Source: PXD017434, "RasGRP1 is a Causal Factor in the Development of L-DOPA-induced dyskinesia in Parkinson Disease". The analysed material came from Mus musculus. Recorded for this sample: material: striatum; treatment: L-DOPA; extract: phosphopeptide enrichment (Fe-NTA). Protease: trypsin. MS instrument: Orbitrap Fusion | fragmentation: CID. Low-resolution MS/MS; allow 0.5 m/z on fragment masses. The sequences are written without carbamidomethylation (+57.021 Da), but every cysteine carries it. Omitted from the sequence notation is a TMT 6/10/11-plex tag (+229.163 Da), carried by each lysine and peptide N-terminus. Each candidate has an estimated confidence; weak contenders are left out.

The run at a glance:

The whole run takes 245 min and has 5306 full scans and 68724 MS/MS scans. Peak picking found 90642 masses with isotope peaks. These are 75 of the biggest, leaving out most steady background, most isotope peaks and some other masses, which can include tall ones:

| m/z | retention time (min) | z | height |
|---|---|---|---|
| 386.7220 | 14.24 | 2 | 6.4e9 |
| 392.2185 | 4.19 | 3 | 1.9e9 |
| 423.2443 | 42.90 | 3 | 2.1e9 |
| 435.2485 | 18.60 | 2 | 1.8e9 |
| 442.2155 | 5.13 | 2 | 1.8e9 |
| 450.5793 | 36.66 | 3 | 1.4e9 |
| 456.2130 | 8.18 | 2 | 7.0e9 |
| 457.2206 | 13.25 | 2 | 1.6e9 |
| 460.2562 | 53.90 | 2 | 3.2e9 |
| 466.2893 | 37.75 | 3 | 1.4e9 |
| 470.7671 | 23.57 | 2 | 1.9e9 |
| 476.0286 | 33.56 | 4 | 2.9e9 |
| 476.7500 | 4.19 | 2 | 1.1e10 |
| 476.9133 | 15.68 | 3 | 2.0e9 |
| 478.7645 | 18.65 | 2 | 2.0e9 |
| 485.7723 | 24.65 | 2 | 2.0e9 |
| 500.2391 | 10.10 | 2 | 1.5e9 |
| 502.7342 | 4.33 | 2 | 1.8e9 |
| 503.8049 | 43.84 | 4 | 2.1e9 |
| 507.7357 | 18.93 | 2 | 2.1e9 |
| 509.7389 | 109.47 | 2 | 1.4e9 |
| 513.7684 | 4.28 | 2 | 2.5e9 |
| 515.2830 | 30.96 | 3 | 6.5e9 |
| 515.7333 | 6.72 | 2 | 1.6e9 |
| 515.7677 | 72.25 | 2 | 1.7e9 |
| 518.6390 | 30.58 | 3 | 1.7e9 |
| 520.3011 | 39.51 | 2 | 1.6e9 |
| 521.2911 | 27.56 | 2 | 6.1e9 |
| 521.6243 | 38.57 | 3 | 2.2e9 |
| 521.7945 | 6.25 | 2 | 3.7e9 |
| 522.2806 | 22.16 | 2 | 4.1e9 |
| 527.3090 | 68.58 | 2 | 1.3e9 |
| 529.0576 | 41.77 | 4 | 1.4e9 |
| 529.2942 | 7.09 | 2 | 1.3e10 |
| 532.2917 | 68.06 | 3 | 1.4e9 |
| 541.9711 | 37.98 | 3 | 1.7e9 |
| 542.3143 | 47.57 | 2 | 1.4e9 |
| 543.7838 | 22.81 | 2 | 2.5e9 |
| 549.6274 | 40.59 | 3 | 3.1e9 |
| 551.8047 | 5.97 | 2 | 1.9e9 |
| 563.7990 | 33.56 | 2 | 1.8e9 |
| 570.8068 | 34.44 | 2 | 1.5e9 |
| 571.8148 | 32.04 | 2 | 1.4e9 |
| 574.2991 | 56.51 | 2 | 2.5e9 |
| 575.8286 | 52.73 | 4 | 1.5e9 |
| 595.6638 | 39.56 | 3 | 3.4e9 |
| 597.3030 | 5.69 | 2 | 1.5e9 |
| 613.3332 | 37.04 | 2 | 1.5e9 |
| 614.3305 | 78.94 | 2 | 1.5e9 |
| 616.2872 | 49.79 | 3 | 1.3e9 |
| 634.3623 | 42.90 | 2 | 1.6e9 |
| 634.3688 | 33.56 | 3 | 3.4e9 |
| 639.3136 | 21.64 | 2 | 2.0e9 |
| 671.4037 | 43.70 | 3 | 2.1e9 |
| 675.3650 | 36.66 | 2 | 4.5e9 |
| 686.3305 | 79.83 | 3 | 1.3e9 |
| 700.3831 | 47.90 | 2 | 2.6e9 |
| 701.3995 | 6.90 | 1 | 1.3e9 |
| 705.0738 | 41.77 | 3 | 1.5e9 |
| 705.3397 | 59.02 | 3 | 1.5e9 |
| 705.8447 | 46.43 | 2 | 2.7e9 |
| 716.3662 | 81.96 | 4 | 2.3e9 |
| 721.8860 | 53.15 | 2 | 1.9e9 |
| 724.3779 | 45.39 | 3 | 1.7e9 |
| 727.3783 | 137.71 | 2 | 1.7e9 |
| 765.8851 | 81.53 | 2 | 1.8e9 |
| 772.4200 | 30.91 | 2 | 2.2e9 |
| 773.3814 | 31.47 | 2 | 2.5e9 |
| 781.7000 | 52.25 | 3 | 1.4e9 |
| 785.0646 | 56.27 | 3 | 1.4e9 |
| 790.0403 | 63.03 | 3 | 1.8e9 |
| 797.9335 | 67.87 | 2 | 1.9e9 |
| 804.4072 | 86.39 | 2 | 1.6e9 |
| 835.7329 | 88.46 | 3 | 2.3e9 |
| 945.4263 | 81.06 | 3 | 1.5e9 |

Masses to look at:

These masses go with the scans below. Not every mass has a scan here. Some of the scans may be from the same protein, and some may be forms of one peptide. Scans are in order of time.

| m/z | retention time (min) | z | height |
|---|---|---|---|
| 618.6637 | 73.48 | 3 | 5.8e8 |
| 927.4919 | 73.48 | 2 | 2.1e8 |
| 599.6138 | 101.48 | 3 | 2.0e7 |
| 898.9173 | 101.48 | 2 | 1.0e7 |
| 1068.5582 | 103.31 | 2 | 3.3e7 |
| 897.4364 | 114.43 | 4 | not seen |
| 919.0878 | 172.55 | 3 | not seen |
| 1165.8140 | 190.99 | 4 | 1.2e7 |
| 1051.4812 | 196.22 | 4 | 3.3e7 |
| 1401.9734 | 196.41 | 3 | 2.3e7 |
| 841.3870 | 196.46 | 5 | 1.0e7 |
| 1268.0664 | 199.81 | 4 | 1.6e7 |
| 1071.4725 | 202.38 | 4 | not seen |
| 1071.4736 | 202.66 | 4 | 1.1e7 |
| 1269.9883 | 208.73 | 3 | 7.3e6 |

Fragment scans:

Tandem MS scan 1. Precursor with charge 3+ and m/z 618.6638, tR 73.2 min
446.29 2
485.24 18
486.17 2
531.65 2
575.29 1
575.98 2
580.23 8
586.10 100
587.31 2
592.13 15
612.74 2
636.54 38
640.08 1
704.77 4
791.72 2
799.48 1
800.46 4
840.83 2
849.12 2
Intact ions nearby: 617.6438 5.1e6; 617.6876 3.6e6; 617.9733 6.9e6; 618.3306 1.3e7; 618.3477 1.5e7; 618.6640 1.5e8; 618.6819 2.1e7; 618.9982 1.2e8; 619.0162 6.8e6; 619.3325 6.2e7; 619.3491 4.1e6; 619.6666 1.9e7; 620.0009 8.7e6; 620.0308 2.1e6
Marked peaks: y4 at 446.29 | b3-H3PO4 at 485.24 | b3-H3PO4 13C at 486.17 | y5 at 575.29 | b6^2 at 575.98 | parent-H3PO4^3 at 586.10 | parent-H2O^3 at 612.74 | y9^2 at 636.54 | b8^2 at 704.77 | b11^2 at 840.83
Peptide candidates:
#1 EGS(ph)PLKEESLAR [99%]
Protein: Ermin (Ermn, Q5EBJ4)

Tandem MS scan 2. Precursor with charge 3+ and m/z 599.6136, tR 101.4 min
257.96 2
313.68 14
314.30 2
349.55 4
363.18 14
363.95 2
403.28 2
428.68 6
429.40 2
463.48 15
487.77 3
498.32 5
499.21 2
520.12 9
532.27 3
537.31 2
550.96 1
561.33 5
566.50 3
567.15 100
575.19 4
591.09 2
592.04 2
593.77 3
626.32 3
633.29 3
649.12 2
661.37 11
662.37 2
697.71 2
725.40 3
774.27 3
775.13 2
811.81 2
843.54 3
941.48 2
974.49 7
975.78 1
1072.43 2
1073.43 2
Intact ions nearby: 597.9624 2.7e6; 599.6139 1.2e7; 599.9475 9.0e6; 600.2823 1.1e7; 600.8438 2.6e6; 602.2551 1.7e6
Marked peaks: b3^2 at 313.68 | b4^2 at 363.18 | y3 at 403.28 | b5^2 at 428.68 | b6-H3PO4^2 at 463.48 | y8-H3PO4^2 at 487.77 | b2 at 498.32 | b2 13C at 499.21 | b7-H3PO4^2 at 520.12 | y4 at 532.27 | parent-H3PO4^3 at 567.15 | parent-H2O^3 at 593.77 | b3 at 626.32 | b8^2 at 633.29 | y5 at 661.37 | y5 13C at 662.37 | b4 at 725.40 | y6 at 774.27 | y6 13C at 775.13 | y7-H3PO4 at 843.54 | y7 at 941.48 | y8-H3PO4 at 974.49 | y8 at 1072.43
Peptide candidates:
#1 MHQVMS(ph)IEEVER [99%]
Protein: Charged multivesicular body protein 6 (Chmp6, P0C0A3)

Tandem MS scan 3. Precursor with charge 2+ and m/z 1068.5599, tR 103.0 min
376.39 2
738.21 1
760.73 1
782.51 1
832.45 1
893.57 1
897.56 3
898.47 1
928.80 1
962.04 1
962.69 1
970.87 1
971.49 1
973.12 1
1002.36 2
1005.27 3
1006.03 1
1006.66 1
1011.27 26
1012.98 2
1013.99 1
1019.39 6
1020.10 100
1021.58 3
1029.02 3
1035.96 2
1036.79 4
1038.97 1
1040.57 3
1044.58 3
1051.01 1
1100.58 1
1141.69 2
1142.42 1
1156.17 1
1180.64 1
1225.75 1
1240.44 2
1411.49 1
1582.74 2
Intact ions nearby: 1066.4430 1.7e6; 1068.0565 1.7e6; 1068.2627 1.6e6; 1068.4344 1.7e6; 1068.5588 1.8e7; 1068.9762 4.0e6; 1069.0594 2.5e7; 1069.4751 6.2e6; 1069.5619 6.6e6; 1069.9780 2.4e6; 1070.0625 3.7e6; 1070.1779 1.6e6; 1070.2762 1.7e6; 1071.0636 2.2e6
Marked peaks: y6 at 897.56 | y6 13C at 898.47 | b9-H3PO4 at 1141.69
Peptide candidates:
#1 ASS(ph)LNENVDHSALLK [50%]
#2 AS(ph)SLNENVDHSALLK [40%]
The doubt is over which residue is modified.
Protein: Neurabin-2 (Ppp1r9b, Q6R891)

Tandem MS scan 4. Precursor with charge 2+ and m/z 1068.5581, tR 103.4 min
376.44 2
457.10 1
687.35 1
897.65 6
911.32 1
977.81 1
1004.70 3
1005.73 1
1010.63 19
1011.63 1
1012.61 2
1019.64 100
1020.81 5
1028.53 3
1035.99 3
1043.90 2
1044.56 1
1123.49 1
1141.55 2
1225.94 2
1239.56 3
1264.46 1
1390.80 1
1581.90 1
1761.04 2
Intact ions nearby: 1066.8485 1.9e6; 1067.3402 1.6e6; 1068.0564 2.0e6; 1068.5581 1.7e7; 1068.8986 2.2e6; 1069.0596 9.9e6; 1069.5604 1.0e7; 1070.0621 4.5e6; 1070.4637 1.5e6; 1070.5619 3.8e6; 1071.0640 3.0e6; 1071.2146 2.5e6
Marked peaks: y6 at 897.65 | y7 at 1012.61 | parent-H3PO4^2 at 1019.64 | b9-H3PO4 at 1141.55 | y9 at 1225.94 | b9 at 1239.56
Peptide candidates:
#1 ASS(ph)LNENVDHSALLK [55%]
#2 AS(ph)SLNENVDHSALLK [35%]
The doubt is over which residue is modified.
Protein: Neurabin-2 (Ppp1r9b, Q6R891)

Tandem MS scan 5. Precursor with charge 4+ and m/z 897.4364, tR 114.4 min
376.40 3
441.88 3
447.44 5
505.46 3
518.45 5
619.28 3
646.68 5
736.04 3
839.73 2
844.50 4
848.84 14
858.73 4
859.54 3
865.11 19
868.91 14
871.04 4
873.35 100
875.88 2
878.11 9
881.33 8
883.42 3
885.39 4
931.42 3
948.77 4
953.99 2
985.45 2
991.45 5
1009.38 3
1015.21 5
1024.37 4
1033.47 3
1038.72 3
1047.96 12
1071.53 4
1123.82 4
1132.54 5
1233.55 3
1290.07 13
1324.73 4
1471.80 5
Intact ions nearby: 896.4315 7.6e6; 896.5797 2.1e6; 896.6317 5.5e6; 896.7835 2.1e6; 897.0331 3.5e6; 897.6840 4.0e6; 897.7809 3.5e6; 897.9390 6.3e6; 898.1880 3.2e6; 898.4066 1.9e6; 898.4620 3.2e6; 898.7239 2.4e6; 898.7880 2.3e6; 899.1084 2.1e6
Marked peaks: y1 at 376.40 | b6^2 at 441.88 | y2 at 447.44 | y7^2 at 505.46 | y3 at 518.45 | y4 at 646.68 | parent-H3PO4^4 at 873.35 | b18-H3PO4^2 at 1033.47 | b22^2 at 1290.07 | y10 at 1324.73
Peptide candidates:
#1 ARPSQLPEQSS(ph)SAQQN(deam)GSVSDIS(ph)PVQAAK [60%]
#2 ARPSQLPEQSSSAQQNGS(ph)VSDIS(ph)PVQAAK with an M+1 precursor [5%]
Protein: Isoform 1 of Kinesin-like protein KIF2A (Kif2a, P28740-1) (or a close relative), if the peptide is right

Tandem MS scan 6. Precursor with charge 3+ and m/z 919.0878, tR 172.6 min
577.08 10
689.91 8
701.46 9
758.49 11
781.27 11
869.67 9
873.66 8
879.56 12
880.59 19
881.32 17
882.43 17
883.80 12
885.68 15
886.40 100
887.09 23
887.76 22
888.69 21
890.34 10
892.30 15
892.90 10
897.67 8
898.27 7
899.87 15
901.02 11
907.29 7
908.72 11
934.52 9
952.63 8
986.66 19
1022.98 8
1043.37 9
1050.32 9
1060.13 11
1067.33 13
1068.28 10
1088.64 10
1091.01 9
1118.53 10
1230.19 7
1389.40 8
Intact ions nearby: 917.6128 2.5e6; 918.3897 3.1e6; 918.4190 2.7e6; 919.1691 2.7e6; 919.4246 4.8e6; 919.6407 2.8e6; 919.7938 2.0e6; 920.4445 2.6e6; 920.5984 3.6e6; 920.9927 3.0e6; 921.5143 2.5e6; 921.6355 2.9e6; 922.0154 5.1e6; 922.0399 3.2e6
Marked peaks: -
Peptide candidates: no peptide assigned

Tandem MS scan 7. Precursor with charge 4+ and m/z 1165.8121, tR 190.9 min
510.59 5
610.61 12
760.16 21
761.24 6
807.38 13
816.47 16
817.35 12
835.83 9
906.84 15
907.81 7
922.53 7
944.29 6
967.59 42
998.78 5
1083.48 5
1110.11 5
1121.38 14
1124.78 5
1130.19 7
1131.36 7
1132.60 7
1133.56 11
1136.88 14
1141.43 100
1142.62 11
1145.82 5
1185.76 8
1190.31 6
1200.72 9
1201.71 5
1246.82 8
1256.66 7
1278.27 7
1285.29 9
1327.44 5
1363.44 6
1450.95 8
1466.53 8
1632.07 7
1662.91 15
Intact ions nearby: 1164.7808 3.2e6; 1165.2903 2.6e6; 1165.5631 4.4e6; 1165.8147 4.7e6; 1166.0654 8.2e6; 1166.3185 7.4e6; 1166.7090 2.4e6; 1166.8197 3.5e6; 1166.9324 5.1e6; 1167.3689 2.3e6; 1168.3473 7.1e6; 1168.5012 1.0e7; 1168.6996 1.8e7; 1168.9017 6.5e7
Marked peaks: b5^2 at 510.59 | b7^2 at 610.61 | b10^2 at 760.16 | y7 at 807.38 | b11^2 at 816.47 | b20^3 at 835.83 | b22^3 at 906.84 | y8 at 922.53 | b24-H3PO4^3 at 967.59 | b28-H3PO4^3 at 1121.38 | b6 at 1132.60 | parent-H3PO4^4 at 1141.43 | y10 at 1200.72 | y10 13C at 1201.71 | b30^3 at 1246.82 | y22^2 at 1256.66 | y23^2 or b31^3 at 1285.29 | b11 at 1632.07 | y14 at 1662.91
Peptide candidates:
#1 VKEFGISPSDIPFSQGGGSRPDLS(ph)PSYDYDDFSPSITR with an M+1 precursor [60%]
#2 VKEFGISPSDIPFSQGGGS(ph)RPDLSPSYDYDDFSPSITR with an M+1 precursor [10%]
#3 VKEFGISPSDIPFSQGGGSRPDLSPS(ph)YDYDDFSPSITR with an M+1 precursor [5%]
#4 VKEFGISPSDIPFS(ph)QGGGSRPDLSPSYDYDDFSPSITR with an M+1 precursor [5%]
The doubt is over which residue is modified.
Protein: Isoform 1 of Kinesin-like protein KIF2A (Kif2a, P28740-1), if the peptide is right

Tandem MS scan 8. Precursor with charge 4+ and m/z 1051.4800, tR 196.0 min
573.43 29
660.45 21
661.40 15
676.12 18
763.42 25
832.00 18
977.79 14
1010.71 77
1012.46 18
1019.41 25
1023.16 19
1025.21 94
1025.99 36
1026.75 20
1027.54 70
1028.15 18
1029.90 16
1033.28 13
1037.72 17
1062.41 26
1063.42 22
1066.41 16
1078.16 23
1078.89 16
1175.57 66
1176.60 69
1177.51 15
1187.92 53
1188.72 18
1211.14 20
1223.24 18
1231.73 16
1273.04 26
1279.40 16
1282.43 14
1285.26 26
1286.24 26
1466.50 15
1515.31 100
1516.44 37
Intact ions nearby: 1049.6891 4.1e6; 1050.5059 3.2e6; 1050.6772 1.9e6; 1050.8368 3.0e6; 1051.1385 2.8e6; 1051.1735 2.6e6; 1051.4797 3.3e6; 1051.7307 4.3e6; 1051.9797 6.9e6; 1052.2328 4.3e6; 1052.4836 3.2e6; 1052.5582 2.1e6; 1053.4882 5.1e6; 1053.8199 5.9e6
Marked peaks: y5 at 573.43 | y6 at 660.45 | b5 at 763.42 | y14^2 at 832.00 | y26^3 or y27-H3PO4^3 at 977.79 | y9-H2O at 1019.41 | b18^2 at 1025.21 | y9 at 1037.72 | b8 at 1062.41 | b8 13C at 1063.42 | y18^2 at 1078.16 | b9 at 1175.57 | y32^3 at 1176.60 | b21^2 at 1187.92 | y35^3 at 1282.43 | y23^2 at 1285.26 | y26^2 at 1466.50
Peptide candidates:
#1 EFGISPSDIPFSQGGGSRPDLS(ph)PSYDYDDFSPSITR [45%]
#2 EFGISPSDIPFSQGGGSRPDLSPSYDYDDFS(ph)PSITR [15%]
#3 EFGISPSDIPFSQGGGSRPDLSPS(ph)YDYDDFSPSITR [10%]
#4 EFGISPSDIPFS(ph)QGGGSRPDLSPSYDYDDFSPSITR [5%]
The doubt is over which residue is modified.
Protein: Isoform 1 of Kinesin-like protein KIF2A (Kif2a, P28740-1), if the peptide is right

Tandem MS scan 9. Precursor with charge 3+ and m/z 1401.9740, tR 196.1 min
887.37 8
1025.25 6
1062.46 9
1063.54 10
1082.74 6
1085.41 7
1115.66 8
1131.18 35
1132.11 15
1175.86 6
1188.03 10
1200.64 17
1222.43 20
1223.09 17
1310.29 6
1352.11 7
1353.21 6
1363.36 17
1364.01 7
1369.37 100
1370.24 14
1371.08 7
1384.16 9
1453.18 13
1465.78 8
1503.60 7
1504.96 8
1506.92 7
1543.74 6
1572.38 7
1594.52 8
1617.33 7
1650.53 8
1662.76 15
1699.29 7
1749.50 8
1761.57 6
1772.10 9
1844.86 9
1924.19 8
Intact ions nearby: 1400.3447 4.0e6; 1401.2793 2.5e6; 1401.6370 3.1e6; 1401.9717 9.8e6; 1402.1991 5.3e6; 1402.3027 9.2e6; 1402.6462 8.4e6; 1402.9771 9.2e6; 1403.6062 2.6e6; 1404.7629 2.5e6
Marked peaks: b18^2 at 1025.25 | b8 at 1062.46 | y30-H3PO4^3 at 1082.74 | b20^2 at 1131.18 | b9 at 1175.86 | b21^2 at 1188.03 | y10 at 1200.64 | b22-H3PO4^2 at 1222.43 | b24^2 at 1363.36 | parent-H3PO4^3 at 1369.37 | b26-H3PO4^2 at 1453.18 | y27-H3PO4^2 at 1465.78 | b12 at 1506.92 | y14 at 1662.76 | y33-H3PO4^2 or b30^2 at 1772.10 | y16-H3PO4 at 1844.86
Peptide candidates:
#1 EFGISPSDIPFSQGGGSRPDLS(ph)PSYDYDDFSPSITR with an M+1 precursor [80%]
Protein: Isoform 1 of Kinesin-like protein KIF2A (Kif2a, P28740-1), if the peptide is right

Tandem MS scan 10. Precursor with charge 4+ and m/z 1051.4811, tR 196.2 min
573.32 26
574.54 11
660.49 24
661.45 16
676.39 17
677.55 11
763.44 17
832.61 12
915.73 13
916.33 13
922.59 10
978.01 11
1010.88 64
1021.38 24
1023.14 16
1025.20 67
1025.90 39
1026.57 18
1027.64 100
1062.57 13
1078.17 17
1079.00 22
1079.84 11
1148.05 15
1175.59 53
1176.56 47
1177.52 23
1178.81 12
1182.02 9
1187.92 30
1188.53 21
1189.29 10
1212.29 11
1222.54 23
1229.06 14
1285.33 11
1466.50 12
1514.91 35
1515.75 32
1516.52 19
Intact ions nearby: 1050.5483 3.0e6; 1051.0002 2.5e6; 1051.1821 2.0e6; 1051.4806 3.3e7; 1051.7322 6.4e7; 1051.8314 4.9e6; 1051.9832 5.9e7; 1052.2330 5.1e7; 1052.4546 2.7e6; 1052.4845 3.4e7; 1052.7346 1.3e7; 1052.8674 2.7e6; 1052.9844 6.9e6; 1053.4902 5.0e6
Marked peaks: y5 at 573.32 | y6 at 660.49 | b4 at 676.39 | b5 at 763.44 | y8 at 922.59 | y26^3 at 978.01 | b18^2 at 1025.20 | b8 at 1062.57 | y18^2 at 1078.17 | b9 at 1175.59 | b9 13C at 1176.56 | b21^2 at 1187.92 | y23^2 at 1285.33 | y26^2 at 1466.50 | y27^2 at 1514.91
Peptide candidates:
#1 EFGISPSDIPFSQGGGSRPDLS(ph)PSYDYDDFSPSITR [45%]
#2 EFGISPSDIPFSQGGGSRPDLSPS(ph)YDYDDFSPSITR [10%]
#3 EFGISPSDIPFSQGGGSRPDLSPSYDYDDFS(ph)PSITR [10%]
#4 EFGISPSDIPFSQGGGSRPDLSPSY(ph)DYDDFSPSITR [5%]
The doubt is over which residue is modified.
Protein: Isoform 1 of Kinesin-like protein KIF2A (Kif2a, P28740-1), if the peptide is right

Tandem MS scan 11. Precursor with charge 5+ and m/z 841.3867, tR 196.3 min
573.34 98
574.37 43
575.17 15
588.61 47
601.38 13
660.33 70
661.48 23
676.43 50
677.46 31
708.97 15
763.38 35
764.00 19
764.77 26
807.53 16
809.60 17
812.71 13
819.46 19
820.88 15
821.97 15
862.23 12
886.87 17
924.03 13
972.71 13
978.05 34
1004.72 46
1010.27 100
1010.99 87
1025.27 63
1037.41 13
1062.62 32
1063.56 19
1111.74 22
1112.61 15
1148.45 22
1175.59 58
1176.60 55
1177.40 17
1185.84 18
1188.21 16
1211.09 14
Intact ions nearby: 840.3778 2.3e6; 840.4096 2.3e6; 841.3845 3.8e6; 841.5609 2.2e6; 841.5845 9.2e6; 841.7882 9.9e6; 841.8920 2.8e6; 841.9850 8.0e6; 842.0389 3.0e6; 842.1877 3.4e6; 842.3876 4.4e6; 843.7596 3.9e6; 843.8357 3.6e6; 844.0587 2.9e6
Marked peaks: y5 at 573.34 | y5 13C at 574.37 | y6 at 660.33 | y6 13C at 661.48 | b4 at 676.43 | b5 at 763.38 | y7 at 807.53 | parent-H3PO4^5 at 821.97 | y26^3 at 978.05 | y27^3 at 1010.27 | b18^2 at 1025.27 | y9 at 1037.41 | b8 at 1062.62 | b8 13C at 1063.56 | b9 at 1175.59
Peptide candidates:
#1 EFGISPSDIPFSQGGGSRPDLS(ph)PSYDYDDFSPSITR [50%]
#2 EFGISPSDIPFSQGGGSRPDLSPS(ph)YDYDDFSPSITR [15%]
#3 EFGISPSDIPFS(ph)QGGGSRPDLSPSYDYDDFSPSITR [10%]
#4 EFGISPSDIPFSQGGGS(ph)RPDLSPSYDYDDFSPSITR [5%]
The doubt is over which residue is modified.
Protein: Isoform 1 of Kinesin-like protein KIF2A (Kif2a, P28740-1)

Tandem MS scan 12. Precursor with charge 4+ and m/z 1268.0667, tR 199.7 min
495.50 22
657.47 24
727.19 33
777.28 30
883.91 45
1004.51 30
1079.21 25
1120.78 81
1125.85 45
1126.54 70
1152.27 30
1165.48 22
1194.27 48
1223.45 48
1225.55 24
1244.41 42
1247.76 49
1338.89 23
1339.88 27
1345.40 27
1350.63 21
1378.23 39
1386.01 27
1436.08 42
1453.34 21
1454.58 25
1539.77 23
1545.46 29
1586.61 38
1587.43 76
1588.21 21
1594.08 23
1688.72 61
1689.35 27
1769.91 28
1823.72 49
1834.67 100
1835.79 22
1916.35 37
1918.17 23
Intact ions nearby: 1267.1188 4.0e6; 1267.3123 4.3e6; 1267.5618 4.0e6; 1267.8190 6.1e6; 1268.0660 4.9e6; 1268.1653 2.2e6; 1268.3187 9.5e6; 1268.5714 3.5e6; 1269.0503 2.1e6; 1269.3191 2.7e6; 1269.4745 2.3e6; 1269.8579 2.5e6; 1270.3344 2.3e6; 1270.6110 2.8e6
Marked peaks: -
Peptide candidates: not identified

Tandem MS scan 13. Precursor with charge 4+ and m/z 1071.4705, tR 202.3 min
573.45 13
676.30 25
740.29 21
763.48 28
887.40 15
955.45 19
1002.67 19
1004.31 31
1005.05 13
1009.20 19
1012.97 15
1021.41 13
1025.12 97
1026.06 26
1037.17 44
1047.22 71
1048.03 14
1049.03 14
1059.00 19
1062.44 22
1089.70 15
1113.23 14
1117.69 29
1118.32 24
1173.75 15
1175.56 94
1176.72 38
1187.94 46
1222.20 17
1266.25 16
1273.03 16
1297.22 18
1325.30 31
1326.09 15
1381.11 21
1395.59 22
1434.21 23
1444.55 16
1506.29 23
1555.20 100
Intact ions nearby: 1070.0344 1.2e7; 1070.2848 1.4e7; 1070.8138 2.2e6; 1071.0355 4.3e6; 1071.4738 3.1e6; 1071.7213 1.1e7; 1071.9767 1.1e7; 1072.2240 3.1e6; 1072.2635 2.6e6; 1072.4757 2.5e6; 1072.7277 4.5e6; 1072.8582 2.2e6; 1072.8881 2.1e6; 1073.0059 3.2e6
Marked peaks: y5 at 573.45 | b4 at 676.30 | y6 at 740.29 | b5 at 763.48 | y7 at 887.40 | y15^2 or y25^3 at 955.45 | y27-H3PO4^3 or y26^3 at 1004.31 | b18^2 at 1025.12 | y27^3 at 1037.17 | parent-H3PO4^4 at 1047.22 | b8 at 1062.44 | y18^2 at 1118.32 | b9 at 1175.56 | b9 13C at 1176.72 | b21^2 at 1187.94 | b22-H3PO4^2 at 1222.20 | y23^2 at 1325.30 | y11 at 1395.59 | b25^2 at 1444.55 | y26^2 at 1506.29
Peptide candidates:
#1 EFGISPSDIPFSQGGGSRPDLS(ph)PSYDYDDFS(ph)PSITR [55%]
#2 EFGISPSDIPFSQGGGSRPDLSPS(ph)YDYDDFS(ph)PSITR [5%]
#3 EFGISPSDIPFSQGGGS(ph)RPDLSPSYDYDDFS(ph)PSITR [5%]
#4 EFGISPSDIPFS(ph)QGGGSRPDLSPSYDYDDFS(ph)PSITR [5%]
The doubt is over which residue is modified.
Protein: Isoform 1 of Kinesin-like protein KIF2A (Kif2a, P28740-1), if the peptide is right

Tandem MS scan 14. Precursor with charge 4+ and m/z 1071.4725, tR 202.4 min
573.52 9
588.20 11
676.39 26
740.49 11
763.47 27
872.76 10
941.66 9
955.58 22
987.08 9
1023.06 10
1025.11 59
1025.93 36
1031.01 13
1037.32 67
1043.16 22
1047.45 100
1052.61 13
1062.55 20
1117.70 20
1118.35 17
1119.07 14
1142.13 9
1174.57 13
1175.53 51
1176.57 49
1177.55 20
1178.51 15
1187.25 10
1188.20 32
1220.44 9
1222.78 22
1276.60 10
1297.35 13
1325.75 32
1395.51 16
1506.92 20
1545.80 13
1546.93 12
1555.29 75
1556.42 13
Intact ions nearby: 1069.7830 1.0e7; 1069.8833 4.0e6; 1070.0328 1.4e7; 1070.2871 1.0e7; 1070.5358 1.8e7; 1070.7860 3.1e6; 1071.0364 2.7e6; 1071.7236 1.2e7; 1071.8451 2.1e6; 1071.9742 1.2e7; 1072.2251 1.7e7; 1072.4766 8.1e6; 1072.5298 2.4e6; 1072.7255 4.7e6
Marked peaks: y5 at 573.52 | b4 at 676.39 | y6 at 740.49 | b5 at 763.47 | y15^2 or y25^3 at 955.58 | b18^2 at 1025.11 | parent-H3PO4^4 at 1047.45 | b8 at 1062.55 | y18^2 at 1118.35 | y30^3 at 1142.13 | y31^3 at 1174.57 | b9 at 1175.53 | y11 at 1395.51 | b12 at 1506.92 | y27-H2O^2 at 1545.80
Peptide candidates:
#1 EFGISPSDIPFSQGGGSRPDLS(ph)PSYDYDDFS(ph)PSITR [40%]
#2 EFGISPSDIPFSQGGGSRPDLSPS(ph)YDYDDFS(ph)PSITR [10%]
#3 EFGISPSDIPFSQGGGS(ph)RPDLSPSYDYDDFS(ph)PSITR [5%]
#4 EFGISPSDIPFS(ph)QGGGSRPDLSPSYDYDDFS(ph)PSITR [5%]
The doubt is over which residue is modified.
Protein: Isoform 1 of Kinesin-like protein KIF2A (Kif2a, P28740-1), if the peptide is right

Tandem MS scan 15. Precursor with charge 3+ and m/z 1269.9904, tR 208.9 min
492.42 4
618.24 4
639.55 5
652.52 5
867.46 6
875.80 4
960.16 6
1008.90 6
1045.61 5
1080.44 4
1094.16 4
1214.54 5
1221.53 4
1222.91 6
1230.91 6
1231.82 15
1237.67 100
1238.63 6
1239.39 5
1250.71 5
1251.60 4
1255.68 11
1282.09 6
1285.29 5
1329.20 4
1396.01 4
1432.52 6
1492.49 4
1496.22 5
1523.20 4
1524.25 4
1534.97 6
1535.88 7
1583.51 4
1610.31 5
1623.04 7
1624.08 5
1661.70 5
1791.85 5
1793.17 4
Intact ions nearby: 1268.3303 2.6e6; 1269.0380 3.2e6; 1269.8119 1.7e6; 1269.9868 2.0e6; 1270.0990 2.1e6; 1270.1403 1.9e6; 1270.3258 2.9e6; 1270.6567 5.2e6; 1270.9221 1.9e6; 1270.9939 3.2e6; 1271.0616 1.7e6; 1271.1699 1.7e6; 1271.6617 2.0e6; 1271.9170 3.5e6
Marked peaks: b2 at 492.42 | b4-H3PO4 at 618.24 | y3 at 652.52 | b14-H3PO4^2 at 960.16 | b16^2 at 1094.16 | y24^2 at 1496.22 | y12 at 1534.97 | y15 at 1791.85
Peptide candidates:
#1 FN(deam)GS(ph)TEALDKLDADAVSPTVSQLSAVFEK [65%]
Protein: Neurabin-2 (Ppp1r9b, Q6R891), if the peptide is right

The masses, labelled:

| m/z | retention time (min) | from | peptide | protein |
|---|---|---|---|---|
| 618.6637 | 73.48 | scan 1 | EGS(ph)PLKEESLAR | Ermn |
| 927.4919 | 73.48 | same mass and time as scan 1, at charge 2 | EGS(ph)PLKEESLAR | Ermn |
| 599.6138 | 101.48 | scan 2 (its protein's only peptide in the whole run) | MHQVMS(ph)IEEVER | Chmp6 (rests on one peptide) |
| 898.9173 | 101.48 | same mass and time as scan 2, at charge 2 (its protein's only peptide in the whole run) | MHQVMS(ph)IEEVER | Chmp6 (rests on one peptide) |
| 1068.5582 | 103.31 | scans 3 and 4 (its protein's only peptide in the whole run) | ASS(ph)LNENVDHSALLK (site uncertain) | Ppp1r9b (rests on one peptide) |
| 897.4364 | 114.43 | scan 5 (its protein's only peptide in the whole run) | ARPSQLPEQSS(ph)SAQQN(deam)GSVSDIS(ph)PVQAAK (uncertain) | Kif2a (or a close relative), if the peptide is right (rests on one peptide) |
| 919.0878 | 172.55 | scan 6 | unlabelled | - |
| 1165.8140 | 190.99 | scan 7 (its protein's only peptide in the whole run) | VKEFGISPSDIPFSQGGGSRPDLS(ph)PSYDYDDFSPSITR with an M+1 precursor (uncertain) | Kif2a, if the peptide is right (rests on one peptide) |
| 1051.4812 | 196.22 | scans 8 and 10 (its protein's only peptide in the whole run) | EFGISPSDIPFSQGGGSRPDLS(ph)PSYDYDDFSPSITR (only a guess) | Kif2a, if the peptide is right (rests on one peptide) |
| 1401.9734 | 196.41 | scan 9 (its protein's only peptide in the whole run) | EFGISPSDIPFSQGGGSRPDLS(ph)PSYDYDDFSPSITR with an M+1 precursor (uncertain) | Kif2a, if the peptide is right (rests on one peptide) |
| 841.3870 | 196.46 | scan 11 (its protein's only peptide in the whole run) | EFGISPSDIPFSQGGGSRPDLS(ph)PSYDYDDFSPSITR (site uncertain) | Kif2a (rests on one peptide) |
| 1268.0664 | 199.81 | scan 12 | unlabelled | - |
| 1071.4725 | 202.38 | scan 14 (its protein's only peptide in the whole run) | EFGISPSDIPFSQGGGSRPDLS(ph)PSYDYDDFS(ph)PSITR (only a guess) | Kif2a, if the peptide is right (rests on one peptide) |
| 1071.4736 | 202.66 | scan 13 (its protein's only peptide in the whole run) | EFGISPSDIPFSQGGGSRPDLS(ph)PSYDYDDFS(ph)PSITR (uncertain) | Kif2a, if the peptide is right (rests on one peptide) |
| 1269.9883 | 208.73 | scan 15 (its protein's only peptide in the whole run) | FN(deam)GS(ph)TEALDKLDADAVSPTVSQLSAVFEK (uncertain) | Ppp1r9b, if the peptide is right (rests on one peptide) |